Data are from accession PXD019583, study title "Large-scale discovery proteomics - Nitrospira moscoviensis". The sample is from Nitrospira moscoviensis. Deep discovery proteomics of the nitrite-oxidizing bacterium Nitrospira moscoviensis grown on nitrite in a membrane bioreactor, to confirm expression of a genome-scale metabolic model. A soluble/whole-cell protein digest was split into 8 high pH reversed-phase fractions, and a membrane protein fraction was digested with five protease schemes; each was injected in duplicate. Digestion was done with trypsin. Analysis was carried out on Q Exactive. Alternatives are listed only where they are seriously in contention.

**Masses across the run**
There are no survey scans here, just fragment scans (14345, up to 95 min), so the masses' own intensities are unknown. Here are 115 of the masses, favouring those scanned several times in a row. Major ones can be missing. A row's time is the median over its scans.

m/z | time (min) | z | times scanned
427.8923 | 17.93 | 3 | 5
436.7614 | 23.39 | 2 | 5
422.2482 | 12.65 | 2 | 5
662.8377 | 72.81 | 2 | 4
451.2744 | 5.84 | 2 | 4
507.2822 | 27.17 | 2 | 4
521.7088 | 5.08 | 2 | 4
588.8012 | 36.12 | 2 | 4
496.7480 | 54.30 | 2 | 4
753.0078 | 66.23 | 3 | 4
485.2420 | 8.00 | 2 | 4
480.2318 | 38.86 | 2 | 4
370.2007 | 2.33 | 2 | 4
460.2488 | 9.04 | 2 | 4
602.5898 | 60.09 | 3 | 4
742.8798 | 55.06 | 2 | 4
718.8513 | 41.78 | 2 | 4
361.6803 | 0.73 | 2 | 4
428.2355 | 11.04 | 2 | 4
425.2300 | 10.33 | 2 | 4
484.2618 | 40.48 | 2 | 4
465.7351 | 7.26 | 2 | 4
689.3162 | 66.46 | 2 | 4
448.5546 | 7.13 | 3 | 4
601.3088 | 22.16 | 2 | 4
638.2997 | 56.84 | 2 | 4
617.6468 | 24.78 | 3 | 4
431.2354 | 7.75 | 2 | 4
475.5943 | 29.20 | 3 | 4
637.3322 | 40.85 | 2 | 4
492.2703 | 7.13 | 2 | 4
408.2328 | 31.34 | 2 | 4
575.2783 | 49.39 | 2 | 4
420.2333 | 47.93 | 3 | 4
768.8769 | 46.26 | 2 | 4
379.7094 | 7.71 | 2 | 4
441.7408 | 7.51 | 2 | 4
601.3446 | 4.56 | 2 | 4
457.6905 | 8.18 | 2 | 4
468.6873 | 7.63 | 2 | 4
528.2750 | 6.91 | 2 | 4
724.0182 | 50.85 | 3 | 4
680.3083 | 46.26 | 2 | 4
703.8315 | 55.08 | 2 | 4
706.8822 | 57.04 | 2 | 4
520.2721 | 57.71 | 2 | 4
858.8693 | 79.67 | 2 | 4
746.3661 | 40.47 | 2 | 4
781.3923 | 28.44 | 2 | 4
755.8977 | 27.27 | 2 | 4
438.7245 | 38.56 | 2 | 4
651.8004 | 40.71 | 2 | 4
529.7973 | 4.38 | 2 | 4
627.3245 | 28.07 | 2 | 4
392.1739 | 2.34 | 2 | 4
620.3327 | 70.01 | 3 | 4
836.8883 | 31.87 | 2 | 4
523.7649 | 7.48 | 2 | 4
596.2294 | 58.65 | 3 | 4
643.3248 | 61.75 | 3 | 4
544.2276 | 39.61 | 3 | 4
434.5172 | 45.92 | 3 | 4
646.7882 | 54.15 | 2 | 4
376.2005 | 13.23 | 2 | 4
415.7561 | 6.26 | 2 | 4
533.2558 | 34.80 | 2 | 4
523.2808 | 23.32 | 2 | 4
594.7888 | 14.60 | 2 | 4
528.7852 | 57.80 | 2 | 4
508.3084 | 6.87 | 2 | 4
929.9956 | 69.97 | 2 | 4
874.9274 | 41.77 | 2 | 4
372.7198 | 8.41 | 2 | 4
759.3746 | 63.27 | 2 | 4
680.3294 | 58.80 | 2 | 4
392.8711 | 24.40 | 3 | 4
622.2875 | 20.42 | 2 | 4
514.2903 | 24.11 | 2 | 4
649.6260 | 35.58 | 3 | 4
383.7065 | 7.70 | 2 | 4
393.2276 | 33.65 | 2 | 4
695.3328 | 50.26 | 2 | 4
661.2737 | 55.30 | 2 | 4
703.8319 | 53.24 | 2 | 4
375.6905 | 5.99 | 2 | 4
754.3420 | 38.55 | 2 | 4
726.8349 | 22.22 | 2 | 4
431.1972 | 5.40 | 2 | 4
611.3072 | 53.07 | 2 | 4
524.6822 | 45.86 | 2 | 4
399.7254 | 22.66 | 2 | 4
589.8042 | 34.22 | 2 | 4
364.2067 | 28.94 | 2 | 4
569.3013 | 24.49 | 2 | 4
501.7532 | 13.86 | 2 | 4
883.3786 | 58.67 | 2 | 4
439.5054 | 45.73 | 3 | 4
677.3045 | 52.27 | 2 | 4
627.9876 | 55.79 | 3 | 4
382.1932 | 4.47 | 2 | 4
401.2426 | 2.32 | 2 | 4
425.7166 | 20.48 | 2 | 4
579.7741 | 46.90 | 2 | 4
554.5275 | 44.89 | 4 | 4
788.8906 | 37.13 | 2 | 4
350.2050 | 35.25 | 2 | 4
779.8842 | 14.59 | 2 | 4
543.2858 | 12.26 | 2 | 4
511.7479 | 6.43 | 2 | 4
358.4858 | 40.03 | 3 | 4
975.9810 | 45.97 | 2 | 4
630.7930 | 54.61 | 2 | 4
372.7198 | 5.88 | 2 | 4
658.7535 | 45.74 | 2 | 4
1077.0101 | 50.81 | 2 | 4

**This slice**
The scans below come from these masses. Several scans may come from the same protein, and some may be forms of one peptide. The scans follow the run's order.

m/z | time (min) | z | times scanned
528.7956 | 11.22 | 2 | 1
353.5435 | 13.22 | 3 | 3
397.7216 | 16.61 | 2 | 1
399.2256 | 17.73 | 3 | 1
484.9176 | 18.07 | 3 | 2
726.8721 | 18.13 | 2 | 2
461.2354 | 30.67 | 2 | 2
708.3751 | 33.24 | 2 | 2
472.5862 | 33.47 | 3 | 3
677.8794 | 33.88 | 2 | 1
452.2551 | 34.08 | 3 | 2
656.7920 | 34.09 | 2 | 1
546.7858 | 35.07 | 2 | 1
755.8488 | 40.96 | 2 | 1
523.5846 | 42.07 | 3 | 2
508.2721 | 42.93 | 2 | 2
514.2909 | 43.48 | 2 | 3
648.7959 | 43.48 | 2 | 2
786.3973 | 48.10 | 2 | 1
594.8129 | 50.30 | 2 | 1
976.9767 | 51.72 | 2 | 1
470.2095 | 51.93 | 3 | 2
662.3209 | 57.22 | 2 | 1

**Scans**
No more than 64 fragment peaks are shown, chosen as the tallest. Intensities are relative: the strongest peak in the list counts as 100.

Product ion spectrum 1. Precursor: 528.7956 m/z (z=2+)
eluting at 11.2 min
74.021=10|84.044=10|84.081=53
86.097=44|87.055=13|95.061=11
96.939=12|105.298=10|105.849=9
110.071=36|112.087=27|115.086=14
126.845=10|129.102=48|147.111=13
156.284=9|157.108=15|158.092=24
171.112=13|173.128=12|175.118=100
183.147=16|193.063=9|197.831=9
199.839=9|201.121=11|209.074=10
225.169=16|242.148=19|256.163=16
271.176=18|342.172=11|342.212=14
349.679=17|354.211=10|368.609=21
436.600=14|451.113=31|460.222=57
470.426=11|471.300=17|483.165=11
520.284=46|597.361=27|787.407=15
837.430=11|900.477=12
Labelled peaks: 175.118 (y1 +R); 460.222 (y4 +GNN); 787.407 (y7 +LVD); 900.477 (y8 +I); 597.361 (b5); 157.108 (y1-H2O); 158.092 (y1-NH3); 520.284 (parent-NH3++); 86.097 (imm(L/I)); 87.055 (imm(N)); 112.087 (imm(R-NH3))
Sequence: RILVDGNNR [0.95]
Protein: Putative Ferredoxin-NADP(+) reductase (NITMOv2_2087, A0A0K2GCC5)

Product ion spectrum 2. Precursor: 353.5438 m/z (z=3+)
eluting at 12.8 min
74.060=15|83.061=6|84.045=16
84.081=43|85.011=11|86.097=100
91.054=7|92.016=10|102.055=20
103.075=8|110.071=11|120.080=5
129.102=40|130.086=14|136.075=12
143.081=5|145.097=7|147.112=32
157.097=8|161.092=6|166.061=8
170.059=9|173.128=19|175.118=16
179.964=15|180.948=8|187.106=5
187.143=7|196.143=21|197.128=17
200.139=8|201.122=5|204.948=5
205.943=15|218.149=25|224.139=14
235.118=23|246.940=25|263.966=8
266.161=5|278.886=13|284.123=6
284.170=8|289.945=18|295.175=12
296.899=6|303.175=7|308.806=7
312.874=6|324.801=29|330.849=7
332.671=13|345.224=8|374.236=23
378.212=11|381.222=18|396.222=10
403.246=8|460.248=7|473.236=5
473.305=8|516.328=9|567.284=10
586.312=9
Labelled peaks: 147.112 (y1 +K); 74.060 (y1++); 218.149 (y2 +A); 374.236 (y4 +GV); 473.305 (y5 +V); 200.139 (b2 +KA); 473.236 (b5 +SEG); 586.312 (b6 +L); 129.102 (y1-H2O); 130.086 (y1-NH3); 201.122 (y2-NH3); 378.212 (y8-NH3++); 84.045 (imm(E-H2O)); 84.081 (imm(K-NH3)); 86.097 (imm(L/I)); 102.055 (imm(E))
Sequence: KASEGLVGVAK [0.99]
Protein: Putative Ferredoxin-NADP(+) reductase (NITMOv2_2087, A0A0K2GCC5)

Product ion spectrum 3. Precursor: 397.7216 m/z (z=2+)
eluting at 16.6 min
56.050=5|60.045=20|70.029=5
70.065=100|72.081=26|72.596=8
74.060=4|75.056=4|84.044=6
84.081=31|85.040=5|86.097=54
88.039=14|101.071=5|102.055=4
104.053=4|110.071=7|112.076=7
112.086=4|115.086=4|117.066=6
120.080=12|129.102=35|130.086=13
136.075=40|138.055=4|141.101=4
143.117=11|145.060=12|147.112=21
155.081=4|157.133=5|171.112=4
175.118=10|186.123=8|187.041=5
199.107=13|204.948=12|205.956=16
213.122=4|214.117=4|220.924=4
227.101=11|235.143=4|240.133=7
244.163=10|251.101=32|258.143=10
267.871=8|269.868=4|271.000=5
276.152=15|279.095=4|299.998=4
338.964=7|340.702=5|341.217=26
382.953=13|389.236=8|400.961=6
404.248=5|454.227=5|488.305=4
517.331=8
Labelled peaks: 147.112 (y1 +K); 244.163 (y2 +P); 341.217 (y3 +P); 227.101 (b2 +PE); 454.227 (b4 +LN); 129.102 (y1-H2O); 130.086 (y1-NH3); 199.107 (a2); 70.065 (imm(P)); 84.044 (imm(E-H2O)); 84.081 (imm(K-NH3)); 86.097 (imm(L/I)); 102.055 (imm(E))
Sequence: PELNPPK [0.95]
Protein: histidine kinase (NITMOv2_1112, A0A0K2G9B4)

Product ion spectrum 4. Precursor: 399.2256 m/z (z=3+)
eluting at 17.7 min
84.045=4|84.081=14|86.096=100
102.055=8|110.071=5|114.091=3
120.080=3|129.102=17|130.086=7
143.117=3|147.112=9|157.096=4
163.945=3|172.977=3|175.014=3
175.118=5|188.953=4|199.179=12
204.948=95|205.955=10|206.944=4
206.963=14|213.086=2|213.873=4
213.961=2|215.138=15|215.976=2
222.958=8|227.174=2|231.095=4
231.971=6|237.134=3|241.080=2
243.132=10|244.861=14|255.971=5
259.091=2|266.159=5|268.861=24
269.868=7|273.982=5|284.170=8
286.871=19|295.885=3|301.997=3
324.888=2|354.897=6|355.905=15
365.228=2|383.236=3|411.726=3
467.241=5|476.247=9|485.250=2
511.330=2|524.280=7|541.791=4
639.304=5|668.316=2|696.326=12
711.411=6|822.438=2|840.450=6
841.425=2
Labelled peaks: 147.112 (y1 +K); 284.170 (y2 +H); 383.236 (y3 +V); 511.330 (y4 +K); 711.411 (y6 +AE); 840.450 (y7 +E); 485.250 (y8++ +E); 541.791 (y9++ +L); 227.174 (b2 +IL); 129.102 (y1-H2O); 130.086 (y1-NH3); 266.159 (y2-H2O); 365.228 (y3-H2O); 822.438 (y7-H2O); 411.726 (y7-H2O++); 476.247 (y8-H2O++); 199.179 (a2); 84.045 (imm(E-H2O)); 84.081 (imm(K-NH3)); 86.096 (imm(L/I)); 102.055 (imm(E)); 110.071 (imm(H))
Sequence: ILEEAEKVHK [0.99]
Protein: Putative Ferredoxin-NADP(+) reductase (NITMOv2_2087, A0A0K2GCC5)

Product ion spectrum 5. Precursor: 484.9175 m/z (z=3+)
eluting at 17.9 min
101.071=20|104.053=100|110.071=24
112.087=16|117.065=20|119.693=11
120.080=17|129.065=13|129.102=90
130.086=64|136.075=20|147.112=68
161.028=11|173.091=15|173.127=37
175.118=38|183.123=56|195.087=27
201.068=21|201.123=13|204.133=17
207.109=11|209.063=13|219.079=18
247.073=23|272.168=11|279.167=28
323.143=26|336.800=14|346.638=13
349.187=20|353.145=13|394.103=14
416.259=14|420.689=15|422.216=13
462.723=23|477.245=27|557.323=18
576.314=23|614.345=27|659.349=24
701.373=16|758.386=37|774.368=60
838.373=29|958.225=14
Labelled peaks: 147.112 (y1 +K); 557.323 (y5); 279.167 (y5++); 614.345 (y6 +G); 701.373 (y7 +S); 758.386 (y8 +G); 195.087 (b2 +GH); 323.143 (b3 +Q); 422.216 (b4 +V); 129.102 (y1-H2O); 130.086 (y1-NH3); 101.071 (imm(Q)); 110.071 (imm(H))
Sequence: GHQVTTAGSGPEALK [0.99]
Protein: Transcriptional regulatory protein ZraR (zraR, A0A0K2GHG5)

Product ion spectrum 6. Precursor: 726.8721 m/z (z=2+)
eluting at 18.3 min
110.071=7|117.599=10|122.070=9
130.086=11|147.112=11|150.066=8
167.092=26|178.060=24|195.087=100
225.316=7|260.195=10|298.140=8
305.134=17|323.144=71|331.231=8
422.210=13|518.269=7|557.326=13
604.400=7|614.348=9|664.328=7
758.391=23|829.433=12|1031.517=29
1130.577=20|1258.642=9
Same neutral mass as scan 5, in a different charge state and at about the same time. Recurring here: scan 5's b2, b3, b4, y1, y5, y6 and y8.
Labelled peaks: 147.112 (y1 +K); 260.195 (y2 +L); 331.231 (y3 +A); 557.326 (y5 +PE); 614.348 (y6 +G); 758.391 (y8 +GS); 829.433 (y9 +A); 1031.517 (y11 +TT); 1130.577 (y12 +V); 1258.642 (y13 +Q); 195.087 (b2 +GH); 323.144 (b3 +Q); 422.210 (b4 +V); 130.086 (y1-NH3); 305.134 (b3-H2O); 167.092 (a2); 110.071 (imm(H))
Sequence: GHQVTTAGSGPEALK [0.99]
Protein: Transcriptional regulatory protein ZraR (zraR, A0A0K2GHG5)

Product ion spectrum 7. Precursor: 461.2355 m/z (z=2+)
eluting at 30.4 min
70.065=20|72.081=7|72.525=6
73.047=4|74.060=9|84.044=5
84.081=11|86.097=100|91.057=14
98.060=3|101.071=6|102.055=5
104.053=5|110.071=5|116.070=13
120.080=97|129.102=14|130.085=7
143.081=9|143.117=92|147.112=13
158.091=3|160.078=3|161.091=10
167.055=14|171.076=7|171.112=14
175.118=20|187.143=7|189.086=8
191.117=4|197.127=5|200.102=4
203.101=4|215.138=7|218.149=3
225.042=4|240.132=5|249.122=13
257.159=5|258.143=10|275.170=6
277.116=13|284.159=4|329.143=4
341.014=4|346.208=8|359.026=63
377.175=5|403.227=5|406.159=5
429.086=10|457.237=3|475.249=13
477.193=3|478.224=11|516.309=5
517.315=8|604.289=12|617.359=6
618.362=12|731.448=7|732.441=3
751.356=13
Labelled peaks: 147.112 (y1 +K); 275.170 (y2 +Q); 346.208 (y3 +A); 475.249 (y4 +E); 604.289 (y5 +E); 751.356 (y6 +F); 171.112 (b2 +GL); 129.102 (y1-H2O); 130.085 (y1-NH3); 257.159 (y2-H2O); 258.143 (y2-NH3); 457.237 (y4-H2O); 143.117 (a2); 200.102 (internal AQ); 249.122 (internal FE-CO); 277.116 (internal FE); 329.143 (internal EAQ); 406.159 (internal FEE); 477.193 (internal FEEA); 84.044 (imm(E-H2O)); 84.081 (imm(K-NH3)); 86.097 (imm(L/I)); 101.071 (imm(Q)); 102.055 (imm(E)); 120.080 (imm(F))
Sequence: GLFEEAQK [0.99]
Protein: Transcriptional regulatory protein ZraR (zraR, A0A0K2GHG5)

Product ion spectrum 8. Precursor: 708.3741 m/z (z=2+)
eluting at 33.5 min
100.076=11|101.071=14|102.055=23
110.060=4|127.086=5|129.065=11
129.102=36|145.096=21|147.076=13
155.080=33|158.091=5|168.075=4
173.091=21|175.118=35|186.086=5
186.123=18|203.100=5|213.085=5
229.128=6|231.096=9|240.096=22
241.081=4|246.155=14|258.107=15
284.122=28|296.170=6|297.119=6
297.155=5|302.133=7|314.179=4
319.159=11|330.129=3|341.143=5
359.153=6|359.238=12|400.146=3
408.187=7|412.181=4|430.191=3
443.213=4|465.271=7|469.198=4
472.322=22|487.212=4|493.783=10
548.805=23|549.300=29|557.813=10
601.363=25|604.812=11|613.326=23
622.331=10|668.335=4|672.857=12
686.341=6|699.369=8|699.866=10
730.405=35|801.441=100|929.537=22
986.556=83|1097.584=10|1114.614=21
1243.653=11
Labelled peaks: 175.118 (y1 +R); 246.155 (y2 +A); 359.238 (y3 +L); 472.322 (y4 +L); 601.363 (y5 +E); 730.405 (y6 +E); 801.441 (y7 +A); 929.537 (y8 +K); 465.271 (y8++); 986.556 (y9 +G); 493.783 (y9++); 1114.614 (y10 +Q); 557.813 (y10++); 1243.653 (y11 +E); 622.331 (y11++); 672.857 (y12++ +T); 173.091 (b2 +AT); 302.133 (b3 +E); 430.191 (b4 +Q); 487.212 (b5 +G); 686.341 (b7 +KA); 158.091 (y1-NH3); 229.128 (y2-NH3); 1097.584 (y10-NH3); 548.805 (y10-H2O++); 549.300 (y10-NH3++); 613.326 (y11-H2O++); 155.080 (b2-H2O); 284.122 (b3-H2O); 412.181 (b4-H2O); 469.198 (b5-H2O); 668.335 (b7-H2O); 145.096 (a2); 699.369 (parent-H2O++); 699.866 (parent-NH3++); 186.086 (internal QG); 186.123 (internal GK); 203.100 (internal TE-CO); 213.085 (internal TE-H2O); 231.096 (internal TE); 240.096 (internal EQ-H2O); 258.107 (internal EQ); 314.179 (internal QGK); 330.129 (internal AEE); 341.143 (internal TEQ-H2O); 359.153 (internal TEQ); 443.213 (internal AEEL); 101.071 (imm(Q)); 102.055 (imm(E))
Sequence: ATEQGKAEELLAR [0.99]
Protein: Putative Monoheme cytochrome c (NITMOv2_0733, A0A0K2G8I5)

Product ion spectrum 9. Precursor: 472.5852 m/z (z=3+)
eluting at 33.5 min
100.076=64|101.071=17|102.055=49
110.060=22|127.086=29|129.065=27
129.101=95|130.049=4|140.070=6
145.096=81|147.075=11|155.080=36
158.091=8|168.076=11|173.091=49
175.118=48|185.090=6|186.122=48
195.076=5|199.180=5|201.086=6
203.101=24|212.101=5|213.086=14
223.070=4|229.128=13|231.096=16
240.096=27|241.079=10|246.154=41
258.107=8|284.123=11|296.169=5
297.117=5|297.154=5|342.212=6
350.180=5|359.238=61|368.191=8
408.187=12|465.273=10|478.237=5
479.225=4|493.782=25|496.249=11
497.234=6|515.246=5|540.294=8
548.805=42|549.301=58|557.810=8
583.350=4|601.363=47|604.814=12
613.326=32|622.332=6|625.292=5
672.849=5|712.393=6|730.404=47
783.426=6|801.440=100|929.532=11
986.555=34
Same neutral mass as scan 8, at another charge and at about the same time. The peaks in common include that scan's y7, y8, y8++, y9, y9++, y10++, y11++ and y12++.
Labelled peaks: 175.118 (y1 +R); 246.154 (y2 +A); 359.238 (y3 +L); 601.363 (y5 +EL); 730.404 (y6 +E); 801.440 (y7 +A); 929.532 (y8 +K); 465.273 (y8++); 986.555 (y9 +G); 493.782 (y9++); 557.810 (y10++ +Q); 622.332 (y11++ +E); 672.849 (y12++ +T); 173.091 (b2 +AT); 158.091 (y1-NH3); 229.128 (y2-NH3); 342.212 (y3-NH3); 583.350 (y5-H2O); 712.393 (y6-H2O); 783.426 (y7-H2O); 548.805 (y10-H2O++); 549.301 (y10-NH3++); 613.326 (y11-H2O++); 155.080 (b2-H2O); 284.123 (b3-H2O); 145.096 (a2); 186.122 (internal GK); 201.086 (internal AE); 203.101 (internal TE-CO); 213.086 (internal TE-H2O); 231.096 (internal TE); 240.096 (internal EQ-H2O); 258.107 (internal EQ); 101.071 (imm(Q)); 102.055 (imm(E))
Sequence: ATEQGKAEELLAR [0.99]
Protein: Putative Monoheme cytochrome c (NITMOv2_0733, A0A0K2G8I5)

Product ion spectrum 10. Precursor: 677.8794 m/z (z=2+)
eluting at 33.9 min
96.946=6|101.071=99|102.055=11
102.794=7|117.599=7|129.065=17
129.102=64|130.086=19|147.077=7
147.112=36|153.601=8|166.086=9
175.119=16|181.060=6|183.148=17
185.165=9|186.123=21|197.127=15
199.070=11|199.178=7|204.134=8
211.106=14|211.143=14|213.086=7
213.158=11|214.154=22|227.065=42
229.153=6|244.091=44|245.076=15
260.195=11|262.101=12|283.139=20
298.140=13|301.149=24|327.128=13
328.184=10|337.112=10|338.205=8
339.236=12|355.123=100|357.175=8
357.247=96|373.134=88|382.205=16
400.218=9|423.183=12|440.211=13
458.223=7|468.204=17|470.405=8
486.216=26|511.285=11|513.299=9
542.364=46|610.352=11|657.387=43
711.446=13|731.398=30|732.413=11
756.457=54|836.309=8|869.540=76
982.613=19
Labelled peaks: 147.112 (y1 +K); 260.195 (y2 +I); 357.247 (y3 +P); 542.364 (y5 +GK); 657.387 (y6 +D); 756.457 (y7 +V); 869.540 (y8 +L); 245.076 (b2 +ED); 373.134 (b3 +Q); 486.216 (b4 +I); 129.102 (y1-H2O); 130.086 (y1-NH3); 339.236 (y3-H2O); 227.065 (b2-H2O); 355.123 (b3-H2O); 468.204 (b4-H2O); 102.055 (a1); 458.223 (a4); 183.148 (internal PI-CO); 185.165 (internal LV-CO); 186.123 (internal GK); 211.143 (internal PI); 213.158 (internal LV); 244.091 (internal DQ); 301.149 (internal DGK); 328.184 (internal LVD); 357.175 (internal DQI); 400.218 (internal VDGK); 101.071 (imm(Q))
Sequence: EDQILVDGKPIK [0.99]
Protein: Glyceraldehyde-3-phosphate dehydrogenase (gapA, A0A0K2G8Y1)

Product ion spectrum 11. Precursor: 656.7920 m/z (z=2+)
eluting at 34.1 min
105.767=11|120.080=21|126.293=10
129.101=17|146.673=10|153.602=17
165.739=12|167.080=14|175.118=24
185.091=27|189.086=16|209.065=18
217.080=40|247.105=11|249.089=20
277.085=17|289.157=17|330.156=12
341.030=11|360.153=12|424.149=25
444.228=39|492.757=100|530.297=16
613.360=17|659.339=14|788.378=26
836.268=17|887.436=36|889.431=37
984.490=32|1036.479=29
Labelled peaks: 175.118 (y1 +R); 289.157 (y2 +N); 530.297 (y4 +QI); 659.339 (y5 +E); 788.378 (y6 +E); 889.431 (y7 +T); 1036.479 (y8 +F); 277.085 (b2 +M[+15.9949]E); 424.149 (b3 +F); 360.153 (b3-CH4SO); 249.089 (a2); 120.080 (imm(F))
Sequence: M[+15.9949]EFTEEQINR [0.99]
Protein: Molybdopterin-synthase adenylyltransferase (thiF, A0A0K2GCY6)

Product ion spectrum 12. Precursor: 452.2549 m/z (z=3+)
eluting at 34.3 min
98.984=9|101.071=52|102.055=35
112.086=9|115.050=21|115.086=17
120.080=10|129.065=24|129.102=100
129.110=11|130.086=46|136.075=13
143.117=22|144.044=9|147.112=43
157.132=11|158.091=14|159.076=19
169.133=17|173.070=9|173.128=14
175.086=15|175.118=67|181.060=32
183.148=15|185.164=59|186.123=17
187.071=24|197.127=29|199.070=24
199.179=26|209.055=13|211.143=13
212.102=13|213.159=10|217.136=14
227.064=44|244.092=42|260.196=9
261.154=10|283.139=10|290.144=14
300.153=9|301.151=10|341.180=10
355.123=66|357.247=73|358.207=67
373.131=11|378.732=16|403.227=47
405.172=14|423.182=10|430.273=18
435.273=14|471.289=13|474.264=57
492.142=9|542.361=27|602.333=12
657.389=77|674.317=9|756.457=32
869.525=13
Same neutral mass as scan 10, at another charge and at about the same time. Recurring here: scan 10's b3, y1, y2, y3, y5, y6 and y7.
Labelled peaks: 147.112 (y1 +K); 260.196 (y2 +I); 357.247 (y3 +P); 542.361 (y5 +GK); 657.389 (y6 +D); 756.457 (y7 +V); 378.732 (y7++); 435.273 (y8++ +L); 373.131 (b3 +EDQ); 129.102 (y1-H2O); 130.086 (y1-NH3); 227.064 (b2-H2O); 355.123 (b3-H2O); 102.055 (a1); 301.151 (internal DGK); 101.071 (imm(Q))
Sequence: EDQILVDGKPIK [0.99]
Protein: Glyceraldehyde-3-phosphate dehydrogenase (gapA, A0A0K2G8Y1)

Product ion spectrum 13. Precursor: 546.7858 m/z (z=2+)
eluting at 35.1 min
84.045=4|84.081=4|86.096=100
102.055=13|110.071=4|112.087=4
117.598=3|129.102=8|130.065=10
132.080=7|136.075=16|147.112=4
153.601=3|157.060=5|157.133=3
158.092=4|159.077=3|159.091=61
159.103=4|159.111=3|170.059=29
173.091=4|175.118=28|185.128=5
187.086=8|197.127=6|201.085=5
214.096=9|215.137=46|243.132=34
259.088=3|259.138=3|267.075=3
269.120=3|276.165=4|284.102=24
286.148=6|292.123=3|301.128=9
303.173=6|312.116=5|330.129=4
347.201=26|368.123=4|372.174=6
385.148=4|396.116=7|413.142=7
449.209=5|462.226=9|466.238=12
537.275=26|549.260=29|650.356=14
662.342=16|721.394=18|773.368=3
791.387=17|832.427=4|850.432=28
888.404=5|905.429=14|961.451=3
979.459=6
Labelled peaks: 175.118 (y1 +R); 303.173 (y2 +Q); 466.238 (y3 +Y); 537.275 (y4 +A); 650.356 (y5 +L); 721.394 (y6 +A); 850.432 (y7 +E); 243.132 (b2 +LE); 372.174 (b3 +E); 158.092 (y1-NH3); 286.148 (y2-NH3); 449.209 (y3-NH3); 832.427 (y7-H2O); 215.137 (a2); 157.133 (internal AL-CO); 173.091 (internal EA-CO); 185.128 (internal AL); 201.085 (internal EA); 259.088 (internal EE); 312.116 (internal EEA-H2O); 330.129 (internal EEA); 84.045 (imm(E-H2O)); 86.096 (imm(L/I)); 102.055 (imm(E)); 112.087 (imm(R-NH3)); 136.075 (imm(Y))
Sequence: LEEALAYQR [0.99]
Protein: protein-secreting ATPase (gspE, A0A0K2GD48)
Probable second peptide in the scan: WNELSDATR (2+, m/z 546.26): 276.165 (y2); 301.128 (b2); 347.201 (y3); 462.226 (y4); 549.260 (y5); 662.342 (y6); 791.387 (y7); 905.429 (y8)

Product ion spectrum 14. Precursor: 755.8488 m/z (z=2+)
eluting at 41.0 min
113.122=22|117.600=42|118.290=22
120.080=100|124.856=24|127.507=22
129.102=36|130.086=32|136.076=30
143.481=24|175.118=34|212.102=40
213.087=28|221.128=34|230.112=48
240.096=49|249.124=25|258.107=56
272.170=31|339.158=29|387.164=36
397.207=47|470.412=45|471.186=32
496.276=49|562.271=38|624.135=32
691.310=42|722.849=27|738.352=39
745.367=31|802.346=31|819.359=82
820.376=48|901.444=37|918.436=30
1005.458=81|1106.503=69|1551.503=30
Labelled peaks: 175.118 (y1 +R); 562.271 (y5); 691.310 (y6 +E); 819.359 (y7 +Q); 918.436 (y8 +V); 1005.458 (y9 +S); 1106.503 (y10 +T); 258.107 (b2 +QE); 820.376 (b7); 802.346 (y7-NH3); 240.096 (b2-H2O); 387.164 (b3-H2O); 230.112 (a2); 120.080 (imm(F))
Sequence: QEFTSVQEAQMGR [0.99]
Protein: histidine kinase (NITMOv2_1112, A0A0K2G9B4)

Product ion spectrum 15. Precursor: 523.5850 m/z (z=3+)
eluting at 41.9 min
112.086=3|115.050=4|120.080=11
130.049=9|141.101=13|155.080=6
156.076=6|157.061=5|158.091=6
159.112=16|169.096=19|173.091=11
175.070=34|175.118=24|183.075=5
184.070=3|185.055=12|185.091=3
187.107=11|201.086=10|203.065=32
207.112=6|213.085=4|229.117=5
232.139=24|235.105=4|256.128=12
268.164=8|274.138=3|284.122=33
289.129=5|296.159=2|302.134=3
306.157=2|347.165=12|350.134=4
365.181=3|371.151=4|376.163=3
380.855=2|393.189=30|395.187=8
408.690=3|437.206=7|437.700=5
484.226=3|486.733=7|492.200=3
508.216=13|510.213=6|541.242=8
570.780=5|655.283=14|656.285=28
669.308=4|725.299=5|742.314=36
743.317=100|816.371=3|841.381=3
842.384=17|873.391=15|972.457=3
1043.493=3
Labelled peaks: -
Sequence: no confident match
A peptide near this m/z would explain some peaks: DSVSFDSMR (2+, m/z 522.22): 175.118 (y1); 203.065 (b2); 302.134 (b3); 306.157 (y2); 393.189 (y3); 508.216 (y4); 655.283 (y5); 742.314 (y6)

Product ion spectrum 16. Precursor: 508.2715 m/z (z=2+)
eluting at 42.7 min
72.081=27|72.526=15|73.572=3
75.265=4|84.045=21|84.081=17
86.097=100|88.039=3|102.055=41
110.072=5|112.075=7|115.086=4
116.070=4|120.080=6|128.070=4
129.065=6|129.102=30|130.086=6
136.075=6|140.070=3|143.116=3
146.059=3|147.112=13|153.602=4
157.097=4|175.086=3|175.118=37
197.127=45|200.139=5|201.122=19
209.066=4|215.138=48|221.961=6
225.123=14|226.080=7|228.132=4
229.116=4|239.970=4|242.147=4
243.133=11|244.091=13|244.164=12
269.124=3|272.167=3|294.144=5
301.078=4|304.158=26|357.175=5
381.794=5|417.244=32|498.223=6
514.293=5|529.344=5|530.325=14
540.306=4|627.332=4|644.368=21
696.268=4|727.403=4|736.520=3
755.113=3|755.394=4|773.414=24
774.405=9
Labelled peaks: 175.118 (y1 +R); 304.158 (y2 +E); 417.244 (y3 +I); 530.325 (y4 +I); 644.368 (y5 +N); 773.414 (y6 +E); 243.133 (b2 +EL); 755.394 (y6-H2O); 225.123 (b2-H2O); 102.055 (a1); 215.138 (a2); 200.139 (internal NI-CO); 226.080 (internal EN-H2O); 228.132 (internal NI); 244.091 (internal EN); 357.175 (internal LEN); 84.045 (imm(E-H2O)); 86.097 (imm(L/I))
Sequence: ELENIIER [0.95]
Protein: Transcriptional regulatory protein ZraR (zraR, A0A0K2GHG5)

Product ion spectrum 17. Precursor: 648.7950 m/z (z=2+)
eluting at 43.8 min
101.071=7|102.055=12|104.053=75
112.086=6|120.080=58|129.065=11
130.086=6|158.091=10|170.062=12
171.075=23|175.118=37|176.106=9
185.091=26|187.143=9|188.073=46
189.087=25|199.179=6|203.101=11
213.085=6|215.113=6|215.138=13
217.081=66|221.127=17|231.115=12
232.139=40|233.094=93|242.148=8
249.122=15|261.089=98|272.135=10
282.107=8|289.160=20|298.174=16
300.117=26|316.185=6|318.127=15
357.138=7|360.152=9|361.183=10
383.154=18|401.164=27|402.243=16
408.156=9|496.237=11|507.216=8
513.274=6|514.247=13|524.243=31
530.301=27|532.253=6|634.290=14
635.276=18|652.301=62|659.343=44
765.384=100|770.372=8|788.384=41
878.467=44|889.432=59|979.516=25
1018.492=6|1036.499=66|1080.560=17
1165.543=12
Relative to scan 11, the neutral mass is about 15.99 Da lighter. The peaks in common include that scan's y1, y2, y4, y5, y6, y7 and y8. Shifted by that mass: scan 11's b2 to 261.089, b3 to 408.156.
Labelled peaks: 175.118 (y1 +R); 289.160 (y2 +N); 402.243 (y3 +I); 530.301 (y4 +Q); 659.343 (y5 +E); 788.384 (y6 +E); 889.432 (y7 +T); 1036.499 (y8 +F); 1165.543 (y9 +E); 261.089 (b2 +ME); 408.156 (b3 +F); 158.091 (y1-NH3); 272.135 (y2-NH3); 513.274 (y4-NH3); 770.372 (y6-H2O); 1018.492 (y8-H2O); 233.094 (a2); 221.127 (internal FT-CO); 242.148 (internal QI); 249.122 (internal FT); 101.071 (imm(Q)); 102.055 (imm(E)); 104.053 (imm(M)); 112.086 (imm(R-NH3)); 120.080 (imm(F))
Sequence: MEFTEEQINR [0.99]
Protein: Molybdopterin-synthase adenylyltransferase (thiF, A0A0K2GCY6)
Probable second peptide in the scan: TDTTLIQYEGR (2+, m/z 648.82): 217.081 (b2); 232.139 (y2); 318.127 (b3); 361.183 (y3); 524.243 (y4); 652.301 (y5); 765.384 (y6); 878.467 (y7); 979.516 (y8); 1080.560 (y9)

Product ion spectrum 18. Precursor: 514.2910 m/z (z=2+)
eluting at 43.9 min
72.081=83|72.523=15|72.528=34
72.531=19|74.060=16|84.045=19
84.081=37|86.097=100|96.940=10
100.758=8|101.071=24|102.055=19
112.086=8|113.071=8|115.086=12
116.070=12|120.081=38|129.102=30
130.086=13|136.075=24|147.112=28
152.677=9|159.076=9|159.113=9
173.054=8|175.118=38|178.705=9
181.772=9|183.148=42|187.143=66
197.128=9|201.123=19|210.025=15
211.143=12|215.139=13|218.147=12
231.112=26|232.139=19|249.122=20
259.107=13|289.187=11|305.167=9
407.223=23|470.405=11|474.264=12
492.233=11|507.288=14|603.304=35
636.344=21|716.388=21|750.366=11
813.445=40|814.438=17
Labelled peaks: 175.118 (y1 +R); 474.264 (y4 +AVE); 603.304 (y5 +E); 716.388 (y6 +L); 813.445 (y7 +P); 407.223 (y7++); 215.139 (b2 +TL); 197.128 (b2-H2O); 74.060 (a1); 187.143 (a2); 72.081 (imm(V)); 84.045 (imm(E-H2O)); 86.097 (imm(L/I)); 102.055 (imm(E)); 112.086 (imm(R-NH3))
Sequence: TLPLEAVER [0.99]
Protein: Transcriptional regulatory protein ZraR (zraR, A0A0K2GHG5)

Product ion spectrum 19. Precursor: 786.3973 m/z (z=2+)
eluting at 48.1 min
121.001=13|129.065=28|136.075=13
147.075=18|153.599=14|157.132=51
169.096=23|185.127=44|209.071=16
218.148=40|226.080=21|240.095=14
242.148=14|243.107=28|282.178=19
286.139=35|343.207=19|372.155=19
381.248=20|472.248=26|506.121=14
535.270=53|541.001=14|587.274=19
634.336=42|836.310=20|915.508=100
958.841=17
Labelled peaks: 218.148 (y2 +AK); 535.270 (y5 +STE); 634.336 (y6 +V); 915.508 (y9 +PAI); 286.139 (b3 +DGL); 282.178 (internal PAI); 381.248 (internal PAIV)
Sequence: DGLQNEPAIVSTEAK [0.90]
Protein: 3-hydroxymethyl-3-methylglutaryl-CoA lyase, cytoplasmic (Hmgcll, A0A0K2G6L9)

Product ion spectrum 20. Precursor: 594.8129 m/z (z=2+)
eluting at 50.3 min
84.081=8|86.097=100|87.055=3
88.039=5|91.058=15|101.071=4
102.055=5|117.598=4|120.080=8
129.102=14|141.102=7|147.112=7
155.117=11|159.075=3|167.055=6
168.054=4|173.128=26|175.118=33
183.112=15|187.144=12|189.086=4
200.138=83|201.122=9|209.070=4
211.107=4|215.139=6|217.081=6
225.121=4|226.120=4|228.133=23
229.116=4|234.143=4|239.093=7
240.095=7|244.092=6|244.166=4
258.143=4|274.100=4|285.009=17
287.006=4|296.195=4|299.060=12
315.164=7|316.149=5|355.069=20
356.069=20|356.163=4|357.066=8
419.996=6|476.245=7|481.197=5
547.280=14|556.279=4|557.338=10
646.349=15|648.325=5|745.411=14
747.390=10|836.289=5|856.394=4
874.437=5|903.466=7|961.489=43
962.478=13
Labelled peaks: 175.118 (y1 +R); 476.245 (y4 +SVD); 547.280 (y5 +A); 646.349 (y6 +V); 745.411 (y7 +V); 961.489 (y9 +SE); 228.133 (b2 +NI); 315.164 (b3 +S); 211.107 (b2-NH3); 87.055 (a1); 200.138 (a2); 159.075 (internal AS); 173.128 (internal IS-CO); 183.112 (internal IS-H2O); 189.086 (internal SE-CO); 201.122 (internal IS); 217.081 (internal SE); 229.116 (internal EV); 258.143 (internal VAS); 316.149 (internal SEV); 86.097 (imm(L/I)); 88.039 (imm(D)); 102.055 (imm(E))
Sequence: NISEVVASVDR [0.99]
Protein: tRNA-splicing ligase RtcB (rtcB, A0A0K2GFB1)

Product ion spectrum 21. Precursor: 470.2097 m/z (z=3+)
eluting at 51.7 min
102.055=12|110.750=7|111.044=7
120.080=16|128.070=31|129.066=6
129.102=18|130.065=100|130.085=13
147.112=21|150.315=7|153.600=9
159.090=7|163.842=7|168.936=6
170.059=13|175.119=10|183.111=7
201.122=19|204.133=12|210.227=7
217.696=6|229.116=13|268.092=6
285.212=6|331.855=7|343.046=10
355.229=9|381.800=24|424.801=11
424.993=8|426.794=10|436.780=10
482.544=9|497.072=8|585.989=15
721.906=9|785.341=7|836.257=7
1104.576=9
Labelled peaks: -
Sequence: none found

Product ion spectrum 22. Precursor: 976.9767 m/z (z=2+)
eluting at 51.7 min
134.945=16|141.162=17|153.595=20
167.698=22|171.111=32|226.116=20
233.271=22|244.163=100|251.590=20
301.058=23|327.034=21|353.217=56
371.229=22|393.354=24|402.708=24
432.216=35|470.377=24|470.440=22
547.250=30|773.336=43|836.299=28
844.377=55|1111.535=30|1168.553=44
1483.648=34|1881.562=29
Labelled peaks: 432.216 (y3 +QER); 547.250 (y4 +D); 773.336 (y6 +PE); 844.377 (y7 +A); 1111.535 (y10 +PGI); 1168.553 (y11 +G); 1483.648 (y14 +ADE); 171.111 (b2 +AV); 371.229 (b4 +VT); 353.217 (b4-H2O)
Sequence: AVVTVADEGPGIAPEDQER [0.99]
Protein: histidine kinase (NITMOv2_1112, A0A0K2G9B4)

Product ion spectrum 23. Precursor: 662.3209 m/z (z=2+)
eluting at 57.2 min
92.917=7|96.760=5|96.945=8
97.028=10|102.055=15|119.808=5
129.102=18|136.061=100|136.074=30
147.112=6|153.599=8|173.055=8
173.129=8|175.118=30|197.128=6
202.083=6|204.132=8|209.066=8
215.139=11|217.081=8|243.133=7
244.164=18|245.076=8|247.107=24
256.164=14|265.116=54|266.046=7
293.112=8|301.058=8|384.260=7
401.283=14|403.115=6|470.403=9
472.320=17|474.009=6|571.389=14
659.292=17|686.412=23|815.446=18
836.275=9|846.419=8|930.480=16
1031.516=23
Labelled peaks: 175.118 (y1 +R); 401.283 (y3 +LL); 472.320 (y4 +A); 571.389 (y5 +V); 686.412 (y6 +D); 815.446 (y7 +E); 930.480 (y8 +D); 1031.516 (y9 +T); 293.112 (b2 +EY); 384.260 (y3-NH3); 102.055 (a1); 265.116 (a2); 136.074 (imm(Y))
Sequence: EYTDEDVALLR [0.99]
Protein: Putative Regulatory protein, MerR family (NITMOv2_0130, A0A0K2G6L3)

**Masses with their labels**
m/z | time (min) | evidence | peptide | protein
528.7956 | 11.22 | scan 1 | RILVDGNNR | Putative Ferredoxin-NADP(+) reductase (A0A0K2GCC5)
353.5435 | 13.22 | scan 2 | KASEGLVGVAK | Putative Ferredoxin-NADP(+) reductase (A0A0K2GCC5)
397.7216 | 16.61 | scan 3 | PELNPPK | histidine kinase (A0A0K2G9B4)
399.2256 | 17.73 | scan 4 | ILEEAEKVHK | Putative Ferredoxin-NADP(+) reductase (A0A0K2GCC5)
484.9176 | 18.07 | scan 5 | GHQVTTAGSGPEALK | zraR
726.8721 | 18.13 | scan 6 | GHQVTTAGSGPEALK | zraR
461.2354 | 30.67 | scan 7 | GLFEEAQK | zraR
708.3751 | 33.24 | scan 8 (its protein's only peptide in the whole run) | ATEQGKAEELLAR | Putative Monoheme cytochrome c (A0A0K2G8I5) (rests on one peptide)
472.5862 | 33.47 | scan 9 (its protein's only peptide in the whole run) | ATEQGKAEELLAR | Putative Monoheme cytochrome c (A0A0K2G8I5) (rests on one peptide)
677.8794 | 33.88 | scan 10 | EDQILVDGKPIK | gapA
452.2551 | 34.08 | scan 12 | EDQILVDGKPIK | gapA
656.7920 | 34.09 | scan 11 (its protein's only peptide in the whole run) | M[+15.9949]EFTEEQINR | thiF (rests on one peptide)
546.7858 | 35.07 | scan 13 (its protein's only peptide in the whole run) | LEEALAYQR | gspE (rests on one peptide)
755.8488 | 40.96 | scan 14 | QEFTSVQEAQMGR | histidine kinase (A0A0K2G9B4)
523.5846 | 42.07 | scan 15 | unassigned | -
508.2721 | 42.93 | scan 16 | ELENIIER | zraR
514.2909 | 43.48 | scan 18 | TLPLEAVER | zraR
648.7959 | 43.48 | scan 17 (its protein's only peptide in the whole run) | MEFTEEQINR | thiF (rests on one peptide)
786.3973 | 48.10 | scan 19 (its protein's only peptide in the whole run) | DGLQNEPAIVSTEAK | Hmgcll (rests on one peptide)
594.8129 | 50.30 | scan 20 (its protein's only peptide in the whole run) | NISEVVASVDR | rtcB (rests on one peptide)
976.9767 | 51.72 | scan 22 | AVVTVADEGPGIAPEDQER | histidine kinase (A0A0K2G9B4)
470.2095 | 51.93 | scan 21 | unassigned | -
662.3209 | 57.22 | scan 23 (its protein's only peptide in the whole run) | EYTDEDVALLR | Putative Regulatory protein, MerR family (A0A0K2G6L3) (rests on one peptide)

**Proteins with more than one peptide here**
- Scans 1, 2 and 4: 3 peptides of Putative Ferredoxin-NADP(+) reductase (NITMOv2_2087, A0A0K2GCC5). These scans cover residues 255-263, 356-366 and 415-424 of its 450 residues.
- Scans 3, 14 and 22: 3 peptides of histidine kinase (NITMOv2_1112, A0A0K2G9B4). These scans cover residues 2-8, 262-274 and 702-720 of its 769 residues.
- Scans 5, 6, 7, 16 and 18: 4 peptides of Transcriptional regulatory protein ZraR (zraR, A0A0K2GHG5). These scans cover residues 31-45, 234-241, 367-374 and 410-418 of its 459 residues.